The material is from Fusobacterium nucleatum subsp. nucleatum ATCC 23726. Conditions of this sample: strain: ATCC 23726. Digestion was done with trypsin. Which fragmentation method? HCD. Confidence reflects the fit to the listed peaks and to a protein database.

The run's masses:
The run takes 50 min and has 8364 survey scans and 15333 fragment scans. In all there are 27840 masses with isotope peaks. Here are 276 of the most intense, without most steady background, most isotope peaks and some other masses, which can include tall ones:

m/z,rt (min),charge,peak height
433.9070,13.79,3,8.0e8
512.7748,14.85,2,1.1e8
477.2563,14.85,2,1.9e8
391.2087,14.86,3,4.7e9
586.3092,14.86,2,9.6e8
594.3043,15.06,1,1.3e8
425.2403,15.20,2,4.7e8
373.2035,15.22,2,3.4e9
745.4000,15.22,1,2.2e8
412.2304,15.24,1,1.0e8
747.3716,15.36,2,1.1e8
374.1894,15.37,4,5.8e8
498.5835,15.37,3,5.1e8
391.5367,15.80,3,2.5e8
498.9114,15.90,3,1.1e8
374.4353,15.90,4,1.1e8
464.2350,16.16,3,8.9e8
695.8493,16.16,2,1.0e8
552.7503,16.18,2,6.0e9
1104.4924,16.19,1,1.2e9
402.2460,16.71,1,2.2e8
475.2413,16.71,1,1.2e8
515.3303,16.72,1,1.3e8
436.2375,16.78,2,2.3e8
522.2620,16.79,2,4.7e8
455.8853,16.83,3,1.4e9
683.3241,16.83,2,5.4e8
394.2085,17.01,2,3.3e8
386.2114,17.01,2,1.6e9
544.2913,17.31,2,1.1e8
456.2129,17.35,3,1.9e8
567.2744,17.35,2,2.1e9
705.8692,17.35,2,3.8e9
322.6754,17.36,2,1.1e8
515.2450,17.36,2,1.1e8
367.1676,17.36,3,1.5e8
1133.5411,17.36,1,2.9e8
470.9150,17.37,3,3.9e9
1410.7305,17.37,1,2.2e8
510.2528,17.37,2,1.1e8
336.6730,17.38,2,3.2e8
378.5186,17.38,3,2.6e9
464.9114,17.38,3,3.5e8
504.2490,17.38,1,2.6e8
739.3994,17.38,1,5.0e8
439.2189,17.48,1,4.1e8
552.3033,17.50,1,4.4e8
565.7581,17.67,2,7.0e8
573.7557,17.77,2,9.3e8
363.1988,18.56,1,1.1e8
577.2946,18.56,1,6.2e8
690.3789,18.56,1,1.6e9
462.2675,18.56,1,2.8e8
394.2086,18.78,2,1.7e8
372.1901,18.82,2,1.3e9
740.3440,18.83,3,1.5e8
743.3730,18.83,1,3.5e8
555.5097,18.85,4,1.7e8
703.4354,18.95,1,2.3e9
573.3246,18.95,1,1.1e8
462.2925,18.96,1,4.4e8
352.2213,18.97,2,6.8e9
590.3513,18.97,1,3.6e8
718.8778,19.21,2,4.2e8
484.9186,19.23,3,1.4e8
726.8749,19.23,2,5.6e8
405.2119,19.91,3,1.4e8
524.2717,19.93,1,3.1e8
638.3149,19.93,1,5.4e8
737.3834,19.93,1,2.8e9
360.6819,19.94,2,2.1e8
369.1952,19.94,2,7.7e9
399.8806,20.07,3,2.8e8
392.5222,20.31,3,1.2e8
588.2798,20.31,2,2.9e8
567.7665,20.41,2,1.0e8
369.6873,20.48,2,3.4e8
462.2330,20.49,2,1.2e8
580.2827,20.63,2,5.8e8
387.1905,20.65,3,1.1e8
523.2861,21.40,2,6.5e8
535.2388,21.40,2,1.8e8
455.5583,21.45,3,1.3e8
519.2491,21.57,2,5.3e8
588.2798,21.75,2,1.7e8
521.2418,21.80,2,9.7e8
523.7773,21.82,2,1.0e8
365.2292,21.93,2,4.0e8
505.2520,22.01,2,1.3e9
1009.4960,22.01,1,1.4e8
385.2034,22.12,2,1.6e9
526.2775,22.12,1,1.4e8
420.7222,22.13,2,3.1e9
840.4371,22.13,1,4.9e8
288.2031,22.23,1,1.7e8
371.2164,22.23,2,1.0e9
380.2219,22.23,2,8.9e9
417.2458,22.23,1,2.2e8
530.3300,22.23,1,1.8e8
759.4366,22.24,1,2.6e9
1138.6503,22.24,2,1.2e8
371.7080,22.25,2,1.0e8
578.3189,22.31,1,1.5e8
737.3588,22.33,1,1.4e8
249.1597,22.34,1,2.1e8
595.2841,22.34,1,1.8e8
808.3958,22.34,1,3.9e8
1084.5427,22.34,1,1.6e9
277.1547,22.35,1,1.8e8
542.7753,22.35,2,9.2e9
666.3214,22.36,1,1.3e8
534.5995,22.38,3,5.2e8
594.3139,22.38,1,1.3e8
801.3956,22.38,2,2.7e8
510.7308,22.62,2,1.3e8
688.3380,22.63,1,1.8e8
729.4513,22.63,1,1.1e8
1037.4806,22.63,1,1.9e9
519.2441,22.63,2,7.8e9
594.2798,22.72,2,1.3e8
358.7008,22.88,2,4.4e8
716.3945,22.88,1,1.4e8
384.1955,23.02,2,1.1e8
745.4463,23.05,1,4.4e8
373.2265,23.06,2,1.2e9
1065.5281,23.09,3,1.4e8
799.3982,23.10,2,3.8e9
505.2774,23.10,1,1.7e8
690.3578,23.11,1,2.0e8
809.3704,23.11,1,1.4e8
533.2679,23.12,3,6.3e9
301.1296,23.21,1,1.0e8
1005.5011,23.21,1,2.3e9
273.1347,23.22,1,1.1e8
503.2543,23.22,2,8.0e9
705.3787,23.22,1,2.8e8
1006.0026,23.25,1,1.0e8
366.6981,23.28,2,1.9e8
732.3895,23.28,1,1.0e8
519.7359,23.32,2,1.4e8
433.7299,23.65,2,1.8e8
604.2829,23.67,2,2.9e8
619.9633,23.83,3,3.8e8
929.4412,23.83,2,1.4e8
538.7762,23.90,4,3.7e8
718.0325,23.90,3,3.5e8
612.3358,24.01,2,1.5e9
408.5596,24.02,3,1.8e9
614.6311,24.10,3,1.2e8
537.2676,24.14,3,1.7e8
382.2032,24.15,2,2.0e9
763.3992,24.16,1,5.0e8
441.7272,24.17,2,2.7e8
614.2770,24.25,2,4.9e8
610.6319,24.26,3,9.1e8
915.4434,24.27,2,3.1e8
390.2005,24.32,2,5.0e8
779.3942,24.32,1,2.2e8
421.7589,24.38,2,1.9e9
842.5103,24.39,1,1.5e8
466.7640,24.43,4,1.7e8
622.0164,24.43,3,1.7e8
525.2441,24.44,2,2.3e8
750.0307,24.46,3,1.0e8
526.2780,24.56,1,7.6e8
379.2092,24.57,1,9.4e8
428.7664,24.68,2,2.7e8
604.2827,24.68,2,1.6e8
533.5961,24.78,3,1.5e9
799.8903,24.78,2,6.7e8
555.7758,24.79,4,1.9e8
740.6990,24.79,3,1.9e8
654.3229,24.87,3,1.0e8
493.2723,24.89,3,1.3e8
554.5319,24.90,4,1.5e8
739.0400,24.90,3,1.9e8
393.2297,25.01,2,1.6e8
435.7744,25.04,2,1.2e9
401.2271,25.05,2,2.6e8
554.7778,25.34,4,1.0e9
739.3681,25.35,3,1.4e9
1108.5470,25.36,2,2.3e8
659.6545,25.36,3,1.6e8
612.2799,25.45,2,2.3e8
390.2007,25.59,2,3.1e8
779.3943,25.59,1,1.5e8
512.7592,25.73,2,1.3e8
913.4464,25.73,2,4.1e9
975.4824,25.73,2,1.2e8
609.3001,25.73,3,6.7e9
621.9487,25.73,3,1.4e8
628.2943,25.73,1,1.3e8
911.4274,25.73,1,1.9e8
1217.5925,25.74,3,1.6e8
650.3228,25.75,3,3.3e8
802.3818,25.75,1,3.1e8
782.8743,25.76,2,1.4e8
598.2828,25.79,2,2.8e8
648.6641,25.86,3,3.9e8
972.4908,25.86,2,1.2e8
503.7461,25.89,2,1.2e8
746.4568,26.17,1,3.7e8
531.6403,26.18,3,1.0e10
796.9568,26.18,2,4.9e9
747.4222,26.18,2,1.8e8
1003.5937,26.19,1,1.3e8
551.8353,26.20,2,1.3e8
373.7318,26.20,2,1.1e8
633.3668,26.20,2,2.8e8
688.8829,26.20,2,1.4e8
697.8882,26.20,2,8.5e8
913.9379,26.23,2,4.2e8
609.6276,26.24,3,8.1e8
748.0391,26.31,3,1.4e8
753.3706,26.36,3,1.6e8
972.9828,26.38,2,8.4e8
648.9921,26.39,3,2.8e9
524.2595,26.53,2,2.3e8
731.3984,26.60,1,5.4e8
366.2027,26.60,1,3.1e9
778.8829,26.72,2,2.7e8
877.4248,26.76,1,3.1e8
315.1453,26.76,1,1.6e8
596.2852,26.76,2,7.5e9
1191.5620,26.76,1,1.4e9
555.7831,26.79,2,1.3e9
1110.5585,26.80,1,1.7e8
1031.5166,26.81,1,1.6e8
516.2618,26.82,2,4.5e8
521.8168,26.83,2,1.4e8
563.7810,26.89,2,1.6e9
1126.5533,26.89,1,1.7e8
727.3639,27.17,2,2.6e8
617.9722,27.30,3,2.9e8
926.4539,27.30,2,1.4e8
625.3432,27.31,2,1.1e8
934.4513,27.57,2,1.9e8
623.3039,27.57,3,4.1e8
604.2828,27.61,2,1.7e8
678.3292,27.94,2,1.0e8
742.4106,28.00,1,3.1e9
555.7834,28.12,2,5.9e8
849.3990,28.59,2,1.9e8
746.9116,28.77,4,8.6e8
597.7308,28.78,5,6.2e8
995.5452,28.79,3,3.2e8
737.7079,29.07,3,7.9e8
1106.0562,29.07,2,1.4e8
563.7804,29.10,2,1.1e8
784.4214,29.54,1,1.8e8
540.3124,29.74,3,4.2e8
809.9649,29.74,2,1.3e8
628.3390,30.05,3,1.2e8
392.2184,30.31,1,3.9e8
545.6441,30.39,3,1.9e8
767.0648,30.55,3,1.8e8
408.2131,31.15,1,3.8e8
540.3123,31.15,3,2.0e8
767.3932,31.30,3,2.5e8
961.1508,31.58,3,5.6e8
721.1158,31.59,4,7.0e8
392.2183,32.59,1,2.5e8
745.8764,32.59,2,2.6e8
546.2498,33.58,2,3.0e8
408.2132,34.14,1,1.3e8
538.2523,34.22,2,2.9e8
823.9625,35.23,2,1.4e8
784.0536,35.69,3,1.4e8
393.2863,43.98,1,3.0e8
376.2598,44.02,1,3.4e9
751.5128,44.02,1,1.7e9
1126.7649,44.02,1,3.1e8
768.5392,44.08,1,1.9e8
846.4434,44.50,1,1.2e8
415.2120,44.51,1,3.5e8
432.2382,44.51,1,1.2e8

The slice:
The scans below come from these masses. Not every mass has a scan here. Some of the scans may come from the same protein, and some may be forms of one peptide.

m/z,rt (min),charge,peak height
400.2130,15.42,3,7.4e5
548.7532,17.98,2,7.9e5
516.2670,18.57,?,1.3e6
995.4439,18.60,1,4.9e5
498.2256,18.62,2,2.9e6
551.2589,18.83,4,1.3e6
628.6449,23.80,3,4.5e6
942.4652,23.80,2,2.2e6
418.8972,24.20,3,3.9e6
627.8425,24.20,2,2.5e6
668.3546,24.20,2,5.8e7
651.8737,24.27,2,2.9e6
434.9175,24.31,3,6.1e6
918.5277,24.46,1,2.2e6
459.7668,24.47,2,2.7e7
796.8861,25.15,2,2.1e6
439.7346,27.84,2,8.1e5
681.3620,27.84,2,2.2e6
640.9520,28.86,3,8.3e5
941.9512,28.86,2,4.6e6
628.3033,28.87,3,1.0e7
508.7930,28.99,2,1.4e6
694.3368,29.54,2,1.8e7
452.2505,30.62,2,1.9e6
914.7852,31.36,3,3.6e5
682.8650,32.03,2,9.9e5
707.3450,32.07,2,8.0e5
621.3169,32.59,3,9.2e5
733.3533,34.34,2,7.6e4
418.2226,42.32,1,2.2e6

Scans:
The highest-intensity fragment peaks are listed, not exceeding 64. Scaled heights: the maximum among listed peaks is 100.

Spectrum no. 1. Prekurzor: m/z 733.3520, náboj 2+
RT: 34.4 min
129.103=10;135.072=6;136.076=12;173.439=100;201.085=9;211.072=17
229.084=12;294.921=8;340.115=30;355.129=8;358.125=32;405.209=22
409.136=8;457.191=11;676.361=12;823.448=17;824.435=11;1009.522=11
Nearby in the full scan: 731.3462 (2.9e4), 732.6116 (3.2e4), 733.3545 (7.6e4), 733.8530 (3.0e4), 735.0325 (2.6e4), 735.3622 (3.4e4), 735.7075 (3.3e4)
Likeliest peptide: [Delta:H(2)C(2)]-DSEVWFSAIGSGGK 35% / anything else 65%
Fragment ions:
m/z 405.209: y5
m/z 676.361: y8
m/z 1009.522: y10
m/z 229.084: b2
m/z 358.125: b3
m/z 457.191: b4
m/z 129.103: y1-H2O
m/z 211.072: b2-H2O
m/z 340.115: b3-H2O
m/z 201.085: a2

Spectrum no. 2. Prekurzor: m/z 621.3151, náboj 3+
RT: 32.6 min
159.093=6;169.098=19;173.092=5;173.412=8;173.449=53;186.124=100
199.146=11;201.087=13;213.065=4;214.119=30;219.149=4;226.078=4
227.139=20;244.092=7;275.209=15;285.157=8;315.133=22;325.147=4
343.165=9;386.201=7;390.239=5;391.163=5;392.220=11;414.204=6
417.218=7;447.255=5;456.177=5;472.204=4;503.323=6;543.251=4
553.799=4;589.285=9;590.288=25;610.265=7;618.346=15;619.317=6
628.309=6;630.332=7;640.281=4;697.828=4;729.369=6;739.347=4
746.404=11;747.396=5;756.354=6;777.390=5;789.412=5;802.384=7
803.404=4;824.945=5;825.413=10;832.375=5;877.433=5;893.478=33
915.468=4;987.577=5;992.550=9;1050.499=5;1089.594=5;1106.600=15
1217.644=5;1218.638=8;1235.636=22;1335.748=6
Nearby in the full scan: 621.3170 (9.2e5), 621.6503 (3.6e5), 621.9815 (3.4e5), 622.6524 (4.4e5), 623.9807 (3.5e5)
Likeliest peptide: NVAENVENVFQDLDKK 99%
Fragment ions:
m/z 275.209: y2
m/z 390.239: y3
m/z 503.323: y4
m/z 618.346: y5
m/z 746.404: y6
m/z 893.478: y7
m/z 992.550: y8
m/z 1106.600: y9
m/z 553.799: y9 2+
m/z 1235.636: y10
m/z 789.412: y13 2+
m/z 214.119: b2
m/z 285.157: b3
m/z 414.204: b4
m/z 756.354: b7
m/z 729.369: y6-NH3
m/z 1217.644: y10-H2O
m/z 186.124: a2
m/z 173.092: int(AE-CO)
m/z 201.087: int(AE)
m/z 244.092: int(EN)
m/z 315.133: int(AEN)
m/z 343.165: int(ENV)
m/z 391.163: int(FQD)
m/z 472.204: int(ENVE)

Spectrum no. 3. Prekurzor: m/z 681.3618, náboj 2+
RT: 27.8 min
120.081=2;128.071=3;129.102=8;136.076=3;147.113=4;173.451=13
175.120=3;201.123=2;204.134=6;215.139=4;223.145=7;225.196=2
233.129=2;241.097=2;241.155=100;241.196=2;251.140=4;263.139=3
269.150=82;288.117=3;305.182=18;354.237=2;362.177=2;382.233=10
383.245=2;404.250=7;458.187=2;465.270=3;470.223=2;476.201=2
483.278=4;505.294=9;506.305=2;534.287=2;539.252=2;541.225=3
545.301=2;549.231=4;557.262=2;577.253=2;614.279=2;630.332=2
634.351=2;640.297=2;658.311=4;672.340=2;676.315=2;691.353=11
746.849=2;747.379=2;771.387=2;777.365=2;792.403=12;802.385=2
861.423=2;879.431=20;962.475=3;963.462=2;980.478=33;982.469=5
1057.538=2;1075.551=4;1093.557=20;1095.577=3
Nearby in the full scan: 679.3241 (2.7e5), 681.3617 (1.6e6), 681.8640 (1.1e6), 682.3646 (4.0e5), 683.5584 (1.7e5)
Likeliest peptide: [Delta:H(2)C(2)]-ELLTSTGETVTGK 85% / anything else 15%
Fragment ions:
m/z 147.113: y1
m/z 204.134: y2
m/z 305.182: y3
m/z 404.250: y4
m/z 505.294: y5
m/z 634.351: y6
m/z 691.353: y7
m/z 792.403: y8
m/z 879.431: y9
m/z 980.478: y10
m/z 1093.557: y11
m/z 269.150: b2
m/z 382.233: b3
m/z 483.278: b4
m/z 1057.538: b10
m/z 129.102: y1-H2O
m/z 861.423: y9-H2O
m/z 962.475: y10-H2O
m/z 963.462: y10-NH3
m/z 1075.551: y11-H2O
m/z 251.140: b2-H2O
m/z 465.270: b4-H2O
m/z 128.071: a1
m/z 241.155: a2
m/z 354.237: a3
m/z 201.123: int(TV)
m/z 215.139: int(LT)
m/z 288.117: int(TGE)

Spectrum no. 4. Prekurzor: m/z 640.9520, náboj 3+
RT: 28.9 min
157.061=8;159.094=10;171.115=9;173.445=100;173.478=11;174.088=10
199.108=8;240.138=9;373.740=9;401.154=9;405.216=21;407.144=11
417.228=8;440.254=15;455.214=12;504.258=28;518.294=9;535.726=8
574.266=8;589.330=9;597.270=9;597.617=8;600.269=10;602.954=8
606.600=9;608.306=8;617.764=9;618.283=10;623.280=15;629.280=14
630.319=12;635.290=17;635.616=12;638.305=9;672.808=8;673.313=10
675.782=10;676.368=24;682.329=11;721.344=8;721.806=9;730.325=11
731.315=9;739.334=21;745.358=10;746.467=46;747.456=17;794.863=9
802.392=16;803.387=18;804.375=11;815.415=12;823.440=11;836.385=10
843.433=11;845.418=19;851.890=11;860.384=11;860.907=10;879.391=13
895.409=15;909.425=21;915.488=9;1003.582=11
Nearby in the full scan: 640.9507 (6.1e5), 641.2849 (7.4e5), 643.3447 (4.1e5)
Likeliest peptide: NSNKDSEVWFSAIGSGGK, carrying a calcium ion in place of two protons (+37.947 Da) at an undetermined site 40% / anything else 60%
Fragment ions:
m/z 405.216: y5
m/z 518.294: y6
m/z 589.330: y7
m/z 676.368: y8
m/z 823.440: y9
m/z 739.334: y14 2+
m/z 803.387: y15 2+
m/z 860.384: y16 2+
m/z 407.144: b7 2+
m/z 730.325: y14-H2O 2+
m/z 794.863: y15-NH3 2+
m/z 851.890: y16-NH3 2+
m/z 895.409: y17-NH3 2+
m/z 174.088: a2
m/z 635.290: prec-NH3 3+
m/z 159.094: imm. W

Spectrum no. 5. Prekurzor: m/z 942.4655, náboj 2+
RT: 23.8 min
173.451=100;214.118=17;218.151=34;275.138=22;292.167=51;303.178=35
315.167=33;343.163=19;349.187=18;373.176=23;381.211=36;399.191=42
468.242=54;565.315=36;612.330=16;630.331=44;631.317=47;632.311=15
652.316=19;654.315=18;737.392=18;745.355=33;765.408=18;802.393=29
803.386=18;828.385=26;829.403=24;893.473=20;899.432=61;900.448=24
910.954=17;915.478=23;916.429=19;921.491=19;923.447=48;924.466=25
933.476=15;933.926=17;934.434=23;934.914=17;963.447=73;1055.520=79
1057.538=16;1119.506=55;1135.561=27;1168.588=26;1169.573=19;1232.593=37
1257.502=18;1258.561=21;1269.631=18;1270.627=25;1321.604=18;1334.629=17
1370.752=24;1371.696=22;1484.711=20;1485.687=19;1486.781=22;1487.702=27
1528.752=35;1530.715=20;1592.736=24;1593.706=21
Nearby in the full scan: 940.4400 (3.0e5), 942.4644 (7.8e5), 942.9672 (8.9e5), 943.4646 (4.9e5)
Likeliest peptide: YKGTTTLGVAM[Oxidation]NYSYAK 99%
Fragment ions:
m/z 218.151: y2
m/z 381.211: y3
m/z 468.242: y4
m/z 631.317: y5
m/z 745.355: y6
m/z 1119.506: y10
m/z 1232.593: y11
m/z 1592.736: y15
m/z 292.167: b2
m/z 349.187: b3
m/z 765.408: b7
m/z 921.491: b9
m/z 828.385: y7-CH4SO
m/z 1168.588: y11-CH4SO
m/z 1528.752: y15-CH4SO
m/z 275.138: b2-NH3
m/z 1485.687: b14-H2O
m/z 933.476: prec-H2O 2+

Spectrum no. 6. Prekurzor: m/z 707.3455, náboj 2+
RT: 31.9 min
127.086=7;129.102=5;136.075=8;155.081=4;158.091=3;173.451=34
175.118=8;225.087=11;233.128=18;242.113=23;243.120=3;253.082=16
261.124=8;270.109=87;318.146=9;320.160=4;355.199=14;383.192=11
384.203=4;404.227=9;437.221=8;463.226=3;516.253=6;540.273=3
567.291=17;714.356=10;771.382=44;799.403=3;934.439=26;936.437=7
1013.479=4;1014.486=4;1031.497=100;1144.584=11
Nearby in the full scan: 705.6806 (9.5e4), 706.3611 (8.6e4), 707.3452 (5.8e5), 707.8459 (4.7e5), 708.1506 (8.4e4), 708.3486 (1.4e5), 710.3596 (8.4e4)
Likeliest peptide: [Delta:H(2)C(2)]-QDLPYGFYTAGR 85% / anything else 15%
Fragment ions:
m/z 175.118: y1
m/z 404.227: y4
m/z 567.291: y5
m/z 714.356: y6
m/z 771.382: y7
m/z 934.439: y8
m/z 1031.497: y9
m/z 516.253: y9 2+
m/z 1144.584: y10
m/z 155.081: b1
m/z 270.109: b2
m/z 383.192: b3
m/z 158.091: y1-NH3
m/z 1013.479: y9-H2O
m/z 253.082: b2-NH3
m/z 463.226: b4-NH3
m/z 127.086: a1
m/z 242.113: a2
m/z 355.199: a3
m/z 233.128: int(PY-CO)
m/z 261.124: int(PY)
m/z 318.146: int(PYG)
m/z 136.075: imm. Y
m/z 1014.486: y9-H2O isotope

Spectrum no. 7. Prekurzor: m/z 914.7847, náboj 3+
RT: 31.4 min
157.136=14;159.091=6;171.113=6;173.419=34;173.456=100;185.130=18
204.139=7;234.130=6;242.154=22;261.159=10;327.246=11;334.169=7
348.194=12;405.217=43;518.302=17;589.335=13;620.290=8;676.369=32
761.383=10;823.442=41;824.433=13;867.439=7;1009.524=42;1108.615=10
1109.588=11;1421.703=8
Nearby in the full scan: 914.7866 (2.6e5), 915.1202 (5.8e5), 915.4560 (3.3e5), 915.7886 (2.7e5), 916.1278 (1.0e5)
Likeliest peptide: LAGLDNFKNSN[Deamidated]KDSEVWFSAIGSGGK 30% / LAGLDN[Deamidated]FKNSNKDSEVWFSAIGSGGK 30% / LAGLDNFKN[Deamidated]SNKDSEVWFSAIGSGGK 30%
Fragment ions under the best match:
m/z 204.139: y2
m/z 261.159: y3
m/z 348.194: y4
m/z 405.217: y5
m/z 518.302: y6
m/z 589.335: y7
m/z 676.369: y8
m/z 823.442: y9
m/z 1009.524: y10
m/z 1108.615: y11
m/z 185.130: b2
m/z 242.154: b3
m/z 867.439: b16 2+
m/z 1421.703: y14-H2O
m/z 157.136: a2
m/z 159.091: imm. W

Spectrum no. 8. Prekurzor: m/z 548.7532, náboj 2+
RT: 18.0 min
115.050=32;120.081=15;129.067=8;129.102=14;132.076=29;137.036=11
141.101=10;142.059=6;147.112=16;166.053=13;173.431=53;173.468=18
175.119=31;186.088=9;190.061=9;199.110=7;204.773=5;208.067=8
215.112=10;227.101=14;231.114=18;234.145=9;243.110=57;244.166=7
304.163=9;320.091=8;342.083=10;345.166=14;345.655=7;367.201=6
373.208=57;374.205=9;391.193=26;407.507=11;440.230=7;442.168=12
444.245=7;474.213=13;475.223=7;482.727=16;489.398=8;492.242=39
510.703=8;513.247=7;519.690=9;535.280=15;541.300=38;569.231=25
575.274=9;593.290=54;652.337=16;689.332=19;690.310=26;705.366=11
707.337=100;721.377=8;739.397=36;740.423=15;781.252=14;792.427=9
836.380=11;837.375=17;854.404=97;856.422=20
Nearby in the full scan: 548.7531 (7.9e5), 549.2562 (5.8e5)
Likeliest peptide: GGQFNTTSER 99%
Fragment ions:
m/z 175.119: y1
m/z 304.163: y2
m/z 391.193: y3
m/z 492.242: y4
m/z 593.290: y5
m/z 707.337: y6
m/z 854.404: y7
m/z 115.050: b2
m/z 243.110: b3
m/z 475.223: y4-NH3
m/z 575.274: y5-H2O
m/z 689.332: y6-H2O
m/z 690.310: y6-NH3
m/z 345.166: y6-H2O 2+
m/z 345.655: y6-NH3 2+
m/z 836.380: y7-H2O
m/z 837.375: y7-NH3
m/z 482.727: y8-H2O 2+
m/z 215.112: a3
m/z 186.088: int(GQ)
m/z 120.081: imm. F

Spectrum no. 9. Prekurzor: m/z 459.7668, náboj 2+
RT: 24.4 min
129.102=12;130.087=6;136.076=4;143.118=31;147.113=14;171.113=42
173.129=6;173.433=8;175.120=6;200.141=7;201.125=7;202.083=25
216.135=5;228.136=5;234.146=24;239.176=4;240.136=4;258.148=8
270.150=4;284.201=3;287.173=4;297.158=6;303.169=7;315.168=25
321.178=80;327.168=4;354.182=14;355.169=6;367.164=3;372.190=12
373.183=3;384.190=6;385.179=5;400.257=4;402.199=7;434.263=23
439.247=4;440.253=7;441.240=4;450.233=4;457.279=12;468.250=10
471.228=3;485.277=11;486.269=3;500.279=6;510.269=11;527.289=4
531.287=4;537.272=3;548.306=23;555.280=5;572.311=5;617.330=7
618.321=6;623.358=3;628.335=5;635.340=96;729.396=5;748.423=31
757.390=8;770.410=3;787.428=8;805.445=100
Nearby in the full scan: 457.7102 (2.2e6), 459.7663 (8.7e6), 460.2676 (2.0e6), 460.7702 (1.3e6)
Likeliest peptide: LGLSNISSK 99%
Fragment ions:
m/z 147.113: y1
m/z 234.146: y2
m/z 321.178: y3
m/z 434.263: y4
m/z 548.306: y5
m/z 635.340: y6
m/z 748.423: y7
m/z 805.445: y8
m/z 171.113: b2
m/z 284.201: b3
m/z 485.277: b5
m/z 129.102: y1-H2O
m/z 130.087: y1-NH3
m/z 216.135: y2-H2O
m/z 303.169: y3-H2O
m/z 617.330: y6-H2O
m/z 787.428: y8-H2O
m/z 468.250: b5-NH3
m/z 143.118: a2
m/z 457.279: a5
m/z 173.129: int(LS-CO)
m/z 200.141: int(NI-CO)
m/z 201.125: int(LS)
m/z 202.083: int(SN)
m/z 228.136: int(NI)
m/z 240.136: int(GLS-H2O)
m/z 258.148: int(GLS)
m/z 297.158: int(LSN-H2O)
m/z 315.168: int(LSN)
m/z 372.190: int(GLSN)
m/z 402.199: int(SNIS)

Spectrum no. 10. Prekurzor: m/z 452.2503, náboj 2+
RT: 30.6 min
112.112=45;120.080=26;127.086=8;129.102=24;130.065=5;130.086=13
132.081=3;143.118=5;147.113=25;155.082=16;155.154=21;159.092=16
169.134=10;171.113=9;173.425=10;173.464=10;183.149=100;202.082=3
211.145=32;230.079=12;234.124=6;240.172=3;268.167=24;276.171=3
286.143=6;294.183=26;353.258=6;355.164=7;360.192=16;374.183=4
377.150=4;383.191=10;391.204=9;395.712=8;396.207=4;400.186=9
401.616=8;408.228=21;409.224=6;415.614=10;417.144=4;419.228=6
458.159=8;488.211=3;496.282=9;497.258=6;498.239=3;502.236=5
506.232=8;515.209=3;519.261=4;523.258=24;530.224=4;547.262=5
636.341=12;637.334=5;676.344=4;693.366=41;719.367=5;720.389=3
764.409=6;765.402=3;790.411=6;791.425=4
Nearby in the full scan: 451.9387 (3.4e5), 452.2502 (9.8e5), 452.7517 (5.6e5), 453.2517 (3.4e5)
Likeliest peptide: unknown

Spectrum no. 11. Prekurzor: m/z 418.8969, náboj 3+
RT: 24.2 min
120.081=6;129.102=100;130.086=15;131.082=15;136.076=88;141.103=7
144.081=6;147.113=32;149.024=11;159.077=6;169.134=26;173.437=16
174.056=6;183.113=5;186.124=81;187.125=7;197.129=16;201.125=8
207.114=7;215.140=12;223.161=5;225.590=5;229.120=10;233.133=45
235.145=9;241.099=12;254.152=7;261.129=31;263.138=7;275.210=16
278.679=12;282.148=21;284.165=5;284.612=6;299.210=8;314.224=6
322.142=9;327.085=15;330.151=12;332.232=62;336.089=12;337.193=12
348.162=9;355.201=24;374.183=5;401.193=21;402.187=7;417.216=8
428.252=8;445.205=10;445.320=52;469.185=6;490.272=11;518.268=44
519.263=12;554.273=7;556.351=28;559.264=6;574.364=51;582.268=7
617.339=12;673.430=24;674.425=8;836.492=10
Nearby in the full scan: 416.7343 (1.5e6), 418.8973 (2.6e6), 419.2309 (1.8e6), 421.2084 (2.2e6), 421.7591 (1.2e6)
Likeliest peptide: M[Oxidation]LSAYVEIGKK 85% / M[Oxidation]LSAYVELGKK 15%
These differ only by I and L, which have the same mass.
Fragment ions under the best match:
m/z 147.113: y1
m/z 275.210: y2
m/z 332.232: y3
m/z 445.320: y4
m/z 223.161: y4 2+
m/z 574.364: y5
m/z 673.430: y6
m/z 836.492: y7
m/z 261.129: b2
m/z 348.162: b3
m/z 582.268: b5
m/z 129.102: y1-H2O
m/z 130.086: y1-NH3
m/z 314.224: y3-H2O
m/z 556.351: y5-H2O
m/z 278.679: y5-H2O 2+
m/z 197.129: b2-CH4SO
m/z 284.165: b3-CH4SO
m/z 330.151: b3-H2O
m/z 355.201: b4-CH4SO
m/z 401.193: b4-H2O
m/z 518.268: b5-CH4SO
m/z 233.133: a2
m/z 131.082: int(SA-CO)
m/z 159.077: int(SA)
m/z 183.113: int(LS-H2O)
m/z 186.124: int(GK)
m/z 201.125: int(LS)
m/z 229.120: int(VE)
m/z 299.210: int(IGK)
m/z 322.142: int(SAY)
m/z 428.252: int(EIGK)
m/z 136.076: imm. Y
m/z 187.125: int(GK) isotope

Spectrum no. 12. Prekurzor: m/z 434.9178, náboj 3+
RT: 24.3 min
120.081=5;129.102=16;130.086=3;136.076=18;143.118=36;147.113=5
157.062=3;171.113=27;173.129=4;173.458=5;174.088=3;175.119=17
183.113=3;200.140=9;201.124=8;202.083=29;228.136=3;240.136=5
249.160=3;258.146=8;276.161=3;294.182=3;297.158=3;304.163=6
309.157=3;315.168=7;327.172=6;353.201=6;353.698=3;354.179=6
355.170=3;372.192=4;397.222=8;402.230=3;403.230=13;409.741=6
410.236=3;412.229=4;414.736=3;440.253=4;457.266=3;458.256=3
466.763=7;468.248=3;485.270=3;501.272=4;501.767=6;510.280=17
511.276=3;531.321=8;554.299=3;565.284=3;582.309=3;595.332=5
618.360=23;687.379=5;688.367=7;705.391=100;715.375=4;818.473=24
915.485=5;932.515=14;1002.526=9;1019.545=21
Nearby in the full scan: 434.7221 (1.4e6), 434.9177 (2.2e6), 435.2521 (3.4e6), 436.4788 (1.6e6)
Against scan 9, the neutral mass is about 384.21 Da heavier. The peaks in common include that scan's b2 and b5. Moved by the same mass: that scan's y1 to 531.321 (y4 here), y2 to 618.360 (y5 here), y3 to 705.391 (y6 here), y4 to 818.473 (y7 here), y5 to 932.515 (y8 here).
Likeliest peptide: LGLSNISSKVER 99%
Fragment ions:
m/z 175.119: y1
m/z 304.163: y2
m/z 403.230: y3
m/z 531.321: y4
m/z 618.360: y5
m/z 705.391: y6
m/z 353.201: y6 2+
m/z 818.473: y7
m/z 409.741: y7 2+
m/z 932.515: y8
m/z 466.763: y8 2+
m/z 1019.545: y9
m/z 510.280: y9 2+
m/z 595.332: y11 2+
m/z 397.222: y11 3+
m/z 171.113: b2
m/z 485.270: b5
m/z 687.379: y6-H2O
m/z 688.367: y6-NH3
m/z 915.485: y8-NH3
m/z 458.256: y8-NH3 2+
m/z 1002.526: y9-NH3
m/z 501.272: y9-H2O 2+
m/z 501.767: y9-NH3 2+
m/z 468.248: b5-NH3
m/z 143.118: a2
m/z 173.129: int(LS-CO)
m/z 174.088: int(SN-CO)
m/z 183.113: int(LS-H2O)
m/z 200.140: int(NI-CO)
m/z 201.124: int(LS)
m/z 202.083: int(SN)
m/z 228.136: int(NI)
m/z 240.136: int(GLS-H2O)
m/z 258.146: int(GLS)
m/z 297.158: int(LSN-H2O)
m/z 315.168: int(LSN)

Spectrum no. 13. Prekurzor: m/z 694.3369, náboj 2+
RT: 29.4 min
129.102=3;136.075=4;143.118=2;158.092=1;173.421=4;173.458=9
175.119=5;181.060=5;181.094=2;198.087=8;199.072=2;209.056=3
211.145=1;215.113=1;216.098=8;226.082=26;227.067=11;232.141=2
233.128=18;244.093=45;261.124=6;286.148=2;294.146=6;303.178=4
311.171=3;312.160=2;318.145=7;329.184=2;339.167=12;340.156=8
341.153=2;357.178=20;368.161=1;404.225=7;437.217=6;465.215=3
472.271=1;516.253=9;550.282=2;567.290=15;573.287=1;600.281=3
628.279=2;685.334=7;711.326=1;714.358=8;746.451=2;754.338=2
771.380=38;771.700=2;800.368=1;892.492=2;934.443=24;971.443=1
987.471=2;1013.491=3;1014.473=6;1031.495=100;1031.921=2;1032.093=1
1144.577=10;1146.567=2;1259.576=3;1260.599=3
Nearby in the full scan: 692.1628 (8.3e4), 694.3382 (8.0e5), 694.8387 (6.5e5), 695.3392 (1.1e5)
Relative to scan 6, the neutral mass is about 26.02 Da lighter. Recurring here: scan 6's y4, y5, y6, y7, y8, y9, y9 2+ and y10. Moved by the same mass: scan 6's b2 to 244.093, b3 to 357.178.
Likeliest peptide: QDLPYGFYTAGR 99%
Fragment ions:
m/z 175.119: y1
m/z 232.141: y2
m/z 303.178: y3
m/z 404.225: y4
m/z 567.290: y5
m/z 714.358: y6
m/z 771.380: y7
m/z 934.443: y8
m/z 1031.495: y9
m/z 516.253: y9 2+
m/z 1144.577: y10
m/z 244.093: b2
m/z 357.178: b3
m/z 158.092: y1-NH3
m/z 215.113: y2-NH3
m/z 286.148: y3-NH3
m/z 1013.491: y9-H2O
m/z 1014.473: y9-NH3
m/z 226.082: b2-H2O
m/z 227.067: b2-NH3
m/z 339.167: b3-H2O
m/z 216.098: a2
m/z 329.184: a3
m/z 685.334: prec-H2O 2+
m/z 211.145: int(LP)
m/z 233.128: int(PY-CO)
m/z 261.124: int(PY)
m/z 318.145: int(PYG)
m/z 368.161: int(YGF)
m/z 465.215: int(PYGF)
m/z 628.279: int(PYGFY)
m/z 136.075: imm. Y

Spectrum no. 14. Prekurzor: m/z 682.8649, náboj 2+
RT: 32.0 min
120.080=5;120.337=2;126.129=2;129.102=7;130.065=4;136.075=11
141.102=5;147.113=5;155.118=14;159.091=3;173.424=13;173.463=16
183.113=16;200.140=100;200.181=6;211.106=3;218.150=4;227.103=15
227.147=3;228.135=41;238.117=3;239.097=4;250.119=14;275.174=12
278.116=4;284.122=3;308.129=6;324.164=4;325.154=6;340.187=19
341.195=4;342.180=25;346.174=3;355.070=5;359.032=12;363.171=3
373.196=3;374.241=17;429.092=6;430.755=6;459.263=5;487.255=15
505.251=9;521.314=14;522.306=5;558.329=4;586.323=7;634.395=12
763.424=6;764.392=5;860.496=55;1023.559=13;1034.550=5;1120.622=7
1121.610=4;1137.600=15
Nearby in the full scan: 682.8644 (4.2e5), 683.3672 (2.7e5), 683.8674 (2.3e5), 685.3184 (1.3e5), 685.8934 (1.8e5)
Likeliest peptide: NINYPELFVGAK 99%
Fragment ions:
m/z 147.113: y1
m/z 218.150: y2
m/z 275.174: y3
m/z 374.241: y4
m/z 521.314: y5
m/z 634.395: y6
m/z 763.424: y7
m/z 860.496: y8
m/z 430.755: y8 2+
m/z 1023.559: y9
m/z 1137.600: y10
m/z 228.135: b2
m/z 342.180: b3
m/z 505.251: b4
m/z 129.102: y1-H2O
m/z 211.106: b2-NH3
m/z 324.164: b3-H2O
m/z 325.154: b3-NH3
m/z 200.140: a2
m/z 227.103: int(PE)
m/z 250.119: int(NY-CO)
m/z 278.116: int(NY)
m/z 340.187: int(PEL)
m/z 487.255: int(PELF)
m/z 586.323: int(PELFV)
m/z 120.080: imm. F
m/z 136.075: imm. Y

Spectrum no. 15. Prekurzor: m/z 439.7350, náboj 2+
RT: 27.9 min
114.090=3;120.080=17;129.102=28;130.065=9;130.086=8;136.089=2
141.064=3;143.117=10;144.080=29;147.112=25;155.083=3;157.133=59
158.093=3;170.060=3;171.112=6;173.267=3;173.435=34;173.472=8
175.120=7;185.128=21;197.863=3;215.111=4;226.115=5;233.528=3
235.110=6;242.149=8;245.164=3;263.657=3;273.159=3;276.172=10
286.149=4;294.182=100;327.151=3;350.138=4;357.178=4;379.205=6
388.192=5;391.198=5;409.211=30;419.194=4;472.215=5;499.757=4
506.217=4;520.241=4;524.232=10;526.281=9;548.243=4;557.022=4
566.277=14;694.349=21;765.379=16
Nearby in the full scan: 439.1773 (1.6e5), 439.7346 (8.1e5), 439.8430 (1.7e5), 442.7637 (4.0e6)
Likeliest peptide: LAGLDN[Deamidated]FK 99%
Fragment ions:
m/z 147.112: y1
m/z 294.182: y2
m/z 409.211: y3
m/z 524.232: y4
m/z 694.349: y6
m/z 765.379: y7
m/z 185.128: b2
m/z 242.149: b3
m/z 129.102: y1-H2O
m/z 130.086: y1-NH3
m/z 276.172: y2-H2O
m/z 391.198: y3-H2O
m/z 506.217: y4-H2O
m/z 157.133: a2
m/z 143.117: int(GL-CO)
m/z 171.112: int(GL)
m/z 357.178: int(AGLD)
m/z 120.080: imm. F

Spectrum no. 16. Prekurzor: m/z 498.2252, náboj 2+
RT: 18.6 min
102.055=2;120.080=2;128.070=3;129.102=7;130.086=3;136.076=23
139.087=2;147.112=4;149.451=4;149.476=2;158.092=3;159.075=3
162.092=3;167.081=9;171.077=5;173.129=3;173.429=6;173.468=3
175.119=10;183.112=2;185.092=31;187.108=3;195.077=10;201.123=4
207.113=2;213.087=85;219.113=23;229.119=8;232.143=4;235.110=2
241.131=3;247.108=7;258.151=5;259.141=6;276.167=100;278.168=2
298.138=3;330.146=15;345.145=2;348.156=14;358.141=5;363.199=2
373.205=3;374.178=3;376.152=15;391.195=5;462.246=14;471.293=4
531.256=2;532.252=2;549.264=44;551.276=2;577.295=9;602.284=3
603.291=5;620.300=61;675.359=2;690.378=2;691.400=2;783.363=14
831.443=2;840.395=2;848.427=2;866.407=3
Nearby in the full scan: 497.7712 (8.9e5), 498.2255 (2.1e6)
Likeliest peptide: [Delta:H(2)C(2)]-EGYASADTR 85% / anything else 15%
Fragment ions:
m/z 175.119: y1
m/z 276.167: y2
m/z 391.195: y3
m/z 549.264: y5
m/z 620.300: y6
m/z 783.363: y7
m/z 213.087: b2
m/z 376.152: b3
m/z 158.092: y1-NH3
m/z 259.141: y2-NH3
m/z 531.256: y5-H2O
m/z 195.077: b2-H2O
m/z 358.141: b3-H2O
m/z 128.070: a1
m/z 185.092: a2
m/z 348.156: a3
m/z 159.075: int(AS)
m/z 207.113: int(YA-CO)
m/z 235.110: int(YA)
m/z 102.055: imm. E
m/z 136.076: imm. Y

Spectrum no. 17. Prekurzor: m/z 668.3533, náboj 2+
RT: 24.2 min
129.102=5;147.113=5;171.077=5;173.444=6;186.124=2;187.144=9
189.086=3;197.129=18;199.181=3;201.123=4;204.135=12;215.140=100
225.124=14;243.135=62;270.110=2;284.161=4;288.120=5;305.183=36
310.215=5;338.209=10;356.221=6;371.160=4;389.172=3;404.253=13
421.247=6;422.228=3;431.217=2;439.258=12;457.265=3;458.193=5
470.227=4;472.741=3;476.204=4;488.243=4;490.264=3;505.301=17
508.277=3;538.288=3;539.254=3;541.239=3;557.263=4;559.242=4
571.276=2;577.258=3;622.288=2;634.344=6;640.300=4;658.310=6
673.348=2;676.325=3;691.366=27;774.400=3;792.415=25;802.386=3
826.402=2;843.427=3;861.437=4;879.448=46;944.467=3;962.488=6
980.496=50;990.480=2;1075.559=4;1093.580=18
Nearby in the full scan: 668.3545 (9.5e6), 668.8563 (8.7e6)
Compared with scan 3, this peptide measures about 26.02 Da lighter. Recurring here: that scan's y4, y5, y6, y7, y8, y9, y10 and y11. Shifted by that mass: scan 3's b2 to 243.135, b3 to 356.221, b4 to 457.265.
Likeliest peptide: ELLTSTGETVTGK 99%
Fragment ions:
m/z 147.113: y1
m/z 204.135: y2
m/z 305.183: y3
m/z 404.253: y4
m/z 505.301: y5
m/z 634.344: y6
m/z 691.366: y7
m/z 792.415: y8
m/z 879.448: y9
m/z 980.496: y10
m/z 1093.580: y11
m/z 243.135: b2
m/z 356.221: b3
m/z 457.265: b4
m/z 129.102: y1-H2O
m/z 186.124: y2-H2O
m/z 673.348: y7-H2O
m/z 774.400: y8-H2O
m/z 861.437: y9-H2O
m/z 431.217: y9-H2O 2+
m/z 962.488: y10-H2O
m/z 1075.559: y11-H2O
m/z 538.288: y11-H2O 2+
m/z 225.124: b2-H2O
m/z 338.209: b3-H2O
m/z 439.258: b4-H2O
m/z 215.140: a2
m/z 171.077: int(TS-H2O)
m/z 189.086: int(TS)
m/z 201.123: int(TV)
m/z 270.110: int(TGE-H2O)
m/z 288.120: int(TGE)
m/z 389.172: int(TGET)

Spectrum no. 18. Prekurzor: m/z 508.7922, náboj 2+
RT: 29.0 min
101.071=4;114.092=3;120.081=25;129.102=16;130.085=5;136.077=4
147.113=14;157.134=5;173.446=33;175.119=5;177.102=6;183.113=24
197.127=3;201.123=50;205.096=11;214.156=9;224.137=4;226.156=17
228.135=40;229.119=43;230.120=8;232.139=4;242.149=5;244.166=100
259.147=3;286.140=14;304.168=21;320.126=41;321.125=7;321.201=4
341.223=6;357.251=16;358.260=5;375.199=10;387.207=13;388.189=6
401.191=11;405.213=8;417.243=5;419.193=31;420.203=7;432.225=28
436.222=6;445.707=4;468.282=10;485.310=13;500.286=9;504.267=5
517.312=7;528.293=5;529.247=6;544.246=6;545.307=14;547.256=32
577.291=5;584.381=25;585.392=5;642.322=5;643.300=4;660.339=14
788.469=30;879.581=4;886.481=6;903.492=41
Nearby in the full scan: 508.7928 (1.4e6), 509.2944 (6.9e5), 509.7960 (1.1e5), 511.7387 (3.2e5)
Likeliest peptide: IDGFVQIPK 99%
Fragment ions:
m/z 147.113: y1
m/z 244.166: y2
m/z 357.251: y3
m/z 485.310: y4
m/z 584.381: y5
m/z 788.469: y7
m/z 903.492: y8
m/z 229.119: b2
m/z 286.140: b3
m/z 660.339: b6
m/z 129.102: y1-H2O
m/z 130.085: y1-NH3
m/z 226.156: y2-H2O
m/z 468.282: y4-NH3
m/z 886.481: y8-NH3
m/z 642.322: b6-H2O
m/z 201.123: a2
m/z 500.286: prec-NH3 2+
m/z 177.102: int(GF-CO)
m/z 205.096: int(GF)
m/z 214.156: int(QI-CO)
m/z 228.135: int(VQ)
m/z 242.149: int(QI)
m/z 304.168: int(GFV)
m/z 320.126: int(DGF)
m/z 419.193: int(DGFV)
m/z 432.225: int(GFVQ)
m/z 101.071: imm. Q
m/z 120.081: imm. F

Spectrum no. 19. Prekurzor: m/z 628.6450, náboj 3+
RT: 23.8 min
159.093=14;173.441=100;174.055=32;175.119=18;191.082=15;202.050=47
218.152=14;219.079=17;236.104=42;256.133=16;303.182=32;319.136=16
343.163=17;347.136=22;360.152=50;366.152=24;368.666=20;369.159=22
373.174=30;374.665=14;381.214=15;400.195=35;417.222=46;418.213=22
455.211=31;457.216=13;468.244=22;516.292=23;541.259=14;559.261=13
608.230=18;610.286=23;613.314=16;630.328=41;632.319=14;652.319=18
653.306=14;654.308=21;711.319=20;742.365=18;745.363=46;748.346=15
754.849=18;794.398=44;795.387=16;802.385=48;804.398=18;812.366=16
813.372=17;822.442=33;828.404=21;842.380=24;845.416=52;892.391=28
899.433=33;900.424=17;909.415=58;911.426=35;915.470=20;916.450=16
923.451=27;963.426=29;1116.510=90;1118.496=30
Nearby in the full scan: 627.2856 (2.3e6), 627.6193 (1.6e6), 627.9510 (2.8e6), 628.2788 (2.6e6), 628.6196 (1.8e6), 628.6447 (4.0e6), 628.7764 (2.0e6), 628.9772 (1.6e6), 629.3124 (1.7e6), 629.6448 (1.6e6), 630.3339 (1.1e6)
Same neutral mass as scan 5, at another charge and at about the same time. Shared peaks include that scan's y2, y3, y4 and y6.
Likeliest peptide: YKGTTTLGVAM[Oxidation]NYSYAK 90%
Fragment ions:
m/z 218.152: y2
m/z 381.214: y3
m/z 468.244: y4
m/z 745.363: y6
m/z 373.174: y6 2+
m/z 892.391: y7
m/z 963.426: y8
m/z 652.319: b6
m/z 822.442: b8
m/z 899.433: y8-CH4SO

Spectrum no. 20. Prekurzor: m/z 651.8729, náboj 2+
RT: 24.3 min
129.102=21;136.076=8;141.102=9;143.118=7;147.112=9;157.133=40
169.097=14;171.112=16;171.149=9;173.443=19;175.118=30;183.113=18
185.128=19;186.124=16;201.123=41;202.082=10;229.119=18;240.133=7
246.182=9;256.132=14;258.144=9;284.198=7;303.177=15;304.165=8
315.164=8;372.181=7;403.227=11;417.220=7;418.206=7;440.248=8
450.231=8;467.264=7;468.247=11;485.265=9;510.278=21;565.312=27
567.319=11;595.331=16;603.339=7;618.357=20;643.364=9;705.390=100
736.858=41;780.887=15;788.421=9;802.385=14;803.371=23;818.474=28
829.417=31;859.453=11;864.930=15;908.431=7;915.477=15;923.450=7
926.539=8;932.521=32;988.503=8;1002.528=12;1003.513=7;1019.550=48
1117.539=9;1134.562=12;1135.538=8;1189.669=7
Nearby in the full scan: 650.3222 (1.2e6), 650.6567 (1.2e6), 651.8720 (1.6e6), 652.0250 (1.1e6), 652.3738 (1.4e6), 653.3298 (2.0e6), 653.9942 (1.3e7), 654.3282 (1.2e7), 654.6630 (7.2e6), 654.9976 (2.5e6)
Same neutral mass as scan 12, at another charge and at about the same time. The peaks in common include that scan's y3, y5, y6, y7, y8, y9, y9 2+ and y11 2+.
Likeliest peptide: LGLSNISSKVER 99%
Fragment ions:
m/z 175.118: y1
m/z 304.165: y2
m/z 403.227: y3
m/z 618.357: y5
m/z 705.390: y6
m/z 818.474: y7
m/z 932.521: y8
m/z 1019.550: y9
m/z 510.278: y9 2+
m/z 1189.669: y11
m/z 595.331: y11 2+
m/z 171.112: b2
m/z 284.198: b3
m/z 485.265: b5
m/z 915.477: y8-NH3
m/z 1002.528: y9-NH3
m/z 467.264: b5-H2O
m/z 468.247: b5-NH3
m/z 143.118: a2
m/z 643.364: prec-NH3 2+
m/z 183.113: int(LS-H2O)
m/z 201.123: int(LS)
m/z 202.082: int(SN)
m/z 229.119: int(VE)
m/z 240.133: int(GLS-H2O)
m/z 258.144: int(GLS)
m/z 315.164: int(LSN)

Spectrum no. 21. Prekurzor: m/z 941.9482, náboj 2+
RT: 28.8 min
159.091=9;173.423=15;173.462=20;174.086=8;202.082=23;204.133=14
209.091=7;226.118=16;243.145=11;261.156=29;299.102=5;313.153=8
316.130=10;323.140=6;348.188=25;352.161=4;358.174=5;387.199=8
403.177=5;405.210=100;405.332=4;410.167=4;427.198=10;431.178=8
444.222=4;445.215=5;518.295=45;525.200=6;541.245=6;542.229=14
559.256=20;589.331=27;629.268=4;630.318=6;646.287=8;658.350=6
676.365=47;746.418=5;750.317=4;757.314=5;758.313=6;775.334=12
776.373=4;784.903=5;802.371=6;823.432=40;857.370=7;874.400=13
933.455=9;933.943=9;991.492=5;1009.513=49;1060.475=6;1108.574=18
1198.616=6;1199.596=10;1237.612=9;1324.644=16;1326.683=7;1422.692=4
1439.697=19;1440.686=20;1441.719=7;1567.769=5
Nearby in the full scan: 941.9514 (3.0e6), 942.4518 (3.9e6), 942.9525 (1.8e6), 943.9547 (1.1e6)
Likeliest peptide: NSNKDSEVWFSAIGSGGK 99%
Fragment ions:
m/z 204.133: y2
m/z 261.156: y3
m/z 348.188: y4
m/z 405.210: y5
m/z 518.295: y6
m/z 589.331: y7
m/z 676.365: y8
m/z 823.432: y9
m/z 1009.513: y10
m/z 1108.574: y11
m/z 1237.612: y12
m/z 1324.644: y13
m/z 1439.697: y14
m/z 1567.769: y15
m/z 202.082: b2
m/z 316.130: b3
m/z 444.222: b4
m/z 559.256: b5
m/z 646.287: b6
m/z 775.334: b7
m/z 874.400: b8
m/z 1060.475: b9
m/z 243.145: y3-H2O
m/z 387.199: y5-H2O
m/z 658.350: y8-H2O
m/z 991.492: y10-H2O
m/z 299.102: b3-NH3
m/z 427.198: b4-NH3
m/z 541.245: b5-H2O
m/z 542.229: b5-NH3
m/z 757.314: b7-H2O
m/z 857.370: b8-NH3
m/z 174.086: a2
m/z 933.455: prec-NH3 2+
m/z 358.174: int(NKD)
m/z 431.178: int(DSEV)
m/z 159.091: imm. W

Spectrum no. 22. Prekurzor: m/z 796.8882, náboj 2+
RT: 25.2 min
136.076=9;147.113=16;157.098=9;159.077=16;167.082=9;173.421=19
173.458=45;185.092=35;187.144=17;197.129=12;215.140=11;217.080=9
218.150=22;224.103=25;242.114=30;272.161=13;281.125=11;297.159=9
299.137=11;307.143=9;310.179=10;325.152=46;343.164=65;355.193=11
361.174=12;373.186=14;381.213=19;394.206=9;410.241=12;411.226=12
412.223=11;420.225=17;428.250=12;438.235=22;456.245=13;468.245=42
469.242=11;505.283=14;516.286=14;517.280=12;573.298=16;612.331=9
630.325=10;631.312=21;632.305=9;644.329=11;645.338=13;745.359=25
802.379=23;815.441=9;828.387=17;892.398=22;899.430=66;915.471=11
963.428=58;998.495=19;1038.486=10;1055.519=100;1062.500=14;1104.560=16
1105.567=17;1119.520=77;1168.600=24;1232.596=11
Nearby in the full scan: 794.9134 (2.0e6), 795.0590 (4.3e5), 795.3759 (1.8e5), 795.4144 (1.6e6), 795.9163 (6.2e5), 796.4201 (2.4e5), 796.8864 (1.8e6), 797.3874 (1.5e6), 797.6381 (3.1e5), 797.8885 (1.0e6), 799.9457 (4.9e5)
Compared with scan 19, this peptide measures about 291.15 Da lighter. Shared peaks include that scan's y2, y3, y4, y6, y7 and y8. Shifted by that mass: that scan's b6 to 361.174 (b4 here).
Likeliest peptide: GTTTLGVAM[Oxidation]NYSYAK 99%
Fragment ions:
m/z 147.113: y1
m/z 218.150: y2
m/z 381.213: y3
m/z 468.245: y4
m/z 631.312: y5
m/z 745.359: y6
m/z 892.398: y7
m/z 963.428: y8
m/z 1062.500: y9
m/z 1119.520: y10
m/z 1232.596: y11
m/z 159.077: b2
m/z 361.174: b4
m/z 828.387: y7-CH4SO
m/z 899.430: y8-CH4SO
m/z 998.495: y9-CH4SO
m/z 1055.519: y10-CH4SO
m/z 1168.600: y11-CH4SO
m/z 242.114: b3-H2O
m/z 343.164: b4-H2O
m/z 456.245: b5-H2O
m/z 612.331: b7-H2O
m/z 272.161: int(TLG)
m/z 136.076: imm. Y

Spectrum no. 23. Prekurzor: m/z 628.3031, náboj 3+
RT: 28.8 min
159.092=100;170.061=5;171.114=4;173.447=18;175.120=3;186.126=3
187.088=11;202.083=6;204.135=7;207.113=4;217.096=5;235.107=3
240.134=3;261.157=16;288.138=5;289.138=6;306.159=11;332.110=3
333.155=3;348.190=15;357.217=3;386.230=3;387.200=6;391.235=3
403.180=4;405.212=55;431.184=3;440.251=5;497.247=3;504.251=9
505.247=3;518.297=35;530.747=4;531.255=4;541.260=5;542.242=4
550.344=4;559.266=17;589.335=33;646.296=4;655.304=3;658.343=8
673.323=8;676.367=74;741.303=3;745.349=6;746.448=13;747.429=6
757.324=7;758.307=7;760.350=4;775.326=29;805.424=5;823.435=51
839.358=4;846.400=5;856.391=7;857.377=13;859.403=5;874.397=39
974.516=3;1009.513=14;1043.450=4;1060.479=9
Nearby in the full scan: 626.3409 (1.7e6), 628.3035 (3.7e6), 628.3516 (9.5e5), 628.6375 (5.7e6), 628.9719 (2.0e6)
The same neutral mass as scan 21, in a different charge state and at about the same time. The peaks in common include that scan's y3, y4, y5, y6, y7, y8, y9 and y10.
Likeliest peptide: NSNKDSEVWFSAIGSGGK 99%
Fragment ions:
m/z 204.135: y2
m/z 261.157: y3
m/z 348.190: y4
m/z 405.212: y5
m/z 518.297: y6
m/z 589.335: y7
m/z 676.367: y8
m/z 823.435: y9
m/z 1009.513: y10
m/z 202.083: b2
m/z 775.326: b7
m/z 874.397: b8
m/z 1060.479: b9
m/z 530.747: b9 2+
m/z 186.126: y2-H2O
m/z 387.200: y5-H2O
m/z 805.424: y9-H2O
m/z 757.324: b7-H2O
m/z 758.307: b7-NH3
m/z 856.391: b8-H2O
m/z 857.377: b8-NH3
m/z 1043.450: b9-NH3
m/z 846.400: a8
m/z 171.114: int(IG)
m/z 207.113: int(FS-CO)
m/z 235.107: int(FS)
m/z 332.110: int(DSE)
m/z 159.092: imm. W

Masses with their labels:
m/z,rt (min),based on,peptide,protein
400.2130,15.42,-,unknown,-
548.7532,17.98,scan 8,GGQFNTTSER,Outer membrane protein beta-barrel domain-containing protein (D5RD48)
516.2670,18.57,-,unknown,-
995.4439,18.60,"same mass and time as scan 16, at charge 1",[Delta:H(2)C(2)]-EGYASADTR,a variant or close relative of Serine protease (Q8R6D6)
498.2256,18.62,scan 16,[Delta:H(2)C(2)]-EGYASADTR,a variant or close relative of Serine protease (Q8R6D6)
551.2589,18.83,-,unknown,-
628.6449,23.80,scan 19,YKGTTTLGVAM[Oxidation]NYSYAK,Serine protease (Q8R6D6)
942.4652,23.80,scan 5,YKGTTTLGVAM[Oxidation]NYSYAK,Serine protease (Q8R6D6)
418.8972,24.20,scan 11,M[Oxidation]LSAYVEIGKK,Serine protease (Q8R6D6)
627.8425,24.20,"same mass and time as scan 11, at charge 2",M[Oxidation]LSAYVEIGKK,Serine protease (Q8R6D6)
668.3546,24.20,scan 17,ELLTSTGETVTGK,Serine protease (Q8R6D6)
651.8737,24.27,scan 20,LGLSNISSKVER,Serine protease (Q8R6D6)
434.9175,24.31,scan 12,LGLSNISSKVER,Serine protease (Q8R6D6)
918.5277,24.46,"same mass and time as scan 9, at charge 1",LGLSNISSK,Serine protease (Q8R6D6)
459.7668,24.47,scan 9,LGLSNISSK,Serine protease (Q8R6D6)
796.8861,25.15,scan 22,GTTTLGVAM[Oxidation]NYSYAK,Serine protease (Q8R6D6)
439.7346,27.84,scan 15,LAGLDN[Deamidated]FK,Serine protease (Q8R6D6)
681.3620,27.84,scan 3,[Delta:H(2)C(2)]-ELLTSTGETVTGK,Serine protease (Q8R6D6)
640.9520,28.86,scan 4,"NSNKDSEVWFSAIGSGGK plus a calcium ion in place of two protons (+37.947 Da), site not determined (only a guess)","Serine protease (Q8R6D6), if the peptide is right"
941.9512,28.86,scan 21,NSNKDSEVWFSAIGSGGK,Serine protease (Q8R6D6)
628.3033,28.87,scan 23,NSNKDSEVWFSAIGSGGK,Serine protease (Q8R6D6)
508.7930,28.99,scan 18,IDGFVQIPK,Outer membrane protein beta-barrel domain-containing protein (D5RD48)
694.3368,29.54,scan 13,QDLPYGFYTAGR,Serine protease (Q8R6D6)
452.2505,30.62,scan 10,unknown,-
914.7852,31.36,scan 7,LAGLDNFKNSN[Deamidated]KDSEVWFSAIGSGGK (uncertain),Serine protease (Q8R6D6)
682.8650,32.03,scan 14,NINYPELFVGAK,Outer membrane protein beta-barrel domain-containing protein (D5RD48)
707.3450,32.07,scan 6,[Delta:H(2)C(2)]-QDLPYGFYTAGR,Serine protease (Q8R6D6)
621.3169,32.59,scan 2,NVAENVENVFQDLDKK,Serine protease (Q8R6D6)
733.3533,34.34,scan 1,[Delta:H(2)C(2)]-DSEVWFSAIGSGGK (only a guess),"Serine protease (Q8R6D6), if the peptide is right"
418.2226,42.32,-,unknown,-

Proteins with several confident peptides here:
- Scans 2, 3, 5, 6, 7, 9, 11, 12, 13, 15, 16, 17, 19, 20, 21, 22 and 23: 12 peptides of Serine protease (FN1950, Q8R6D6) or of its close relatives. Scans 1 and 4 may belong here too.
- Scans 8, 14 and 18: 3 peptides of Outer membrane protein beta-barrel domain-containing protein (HMPREF0397_1133, D5RD48). These scans cover residues 39-57 and 68-79 of its 268 residues.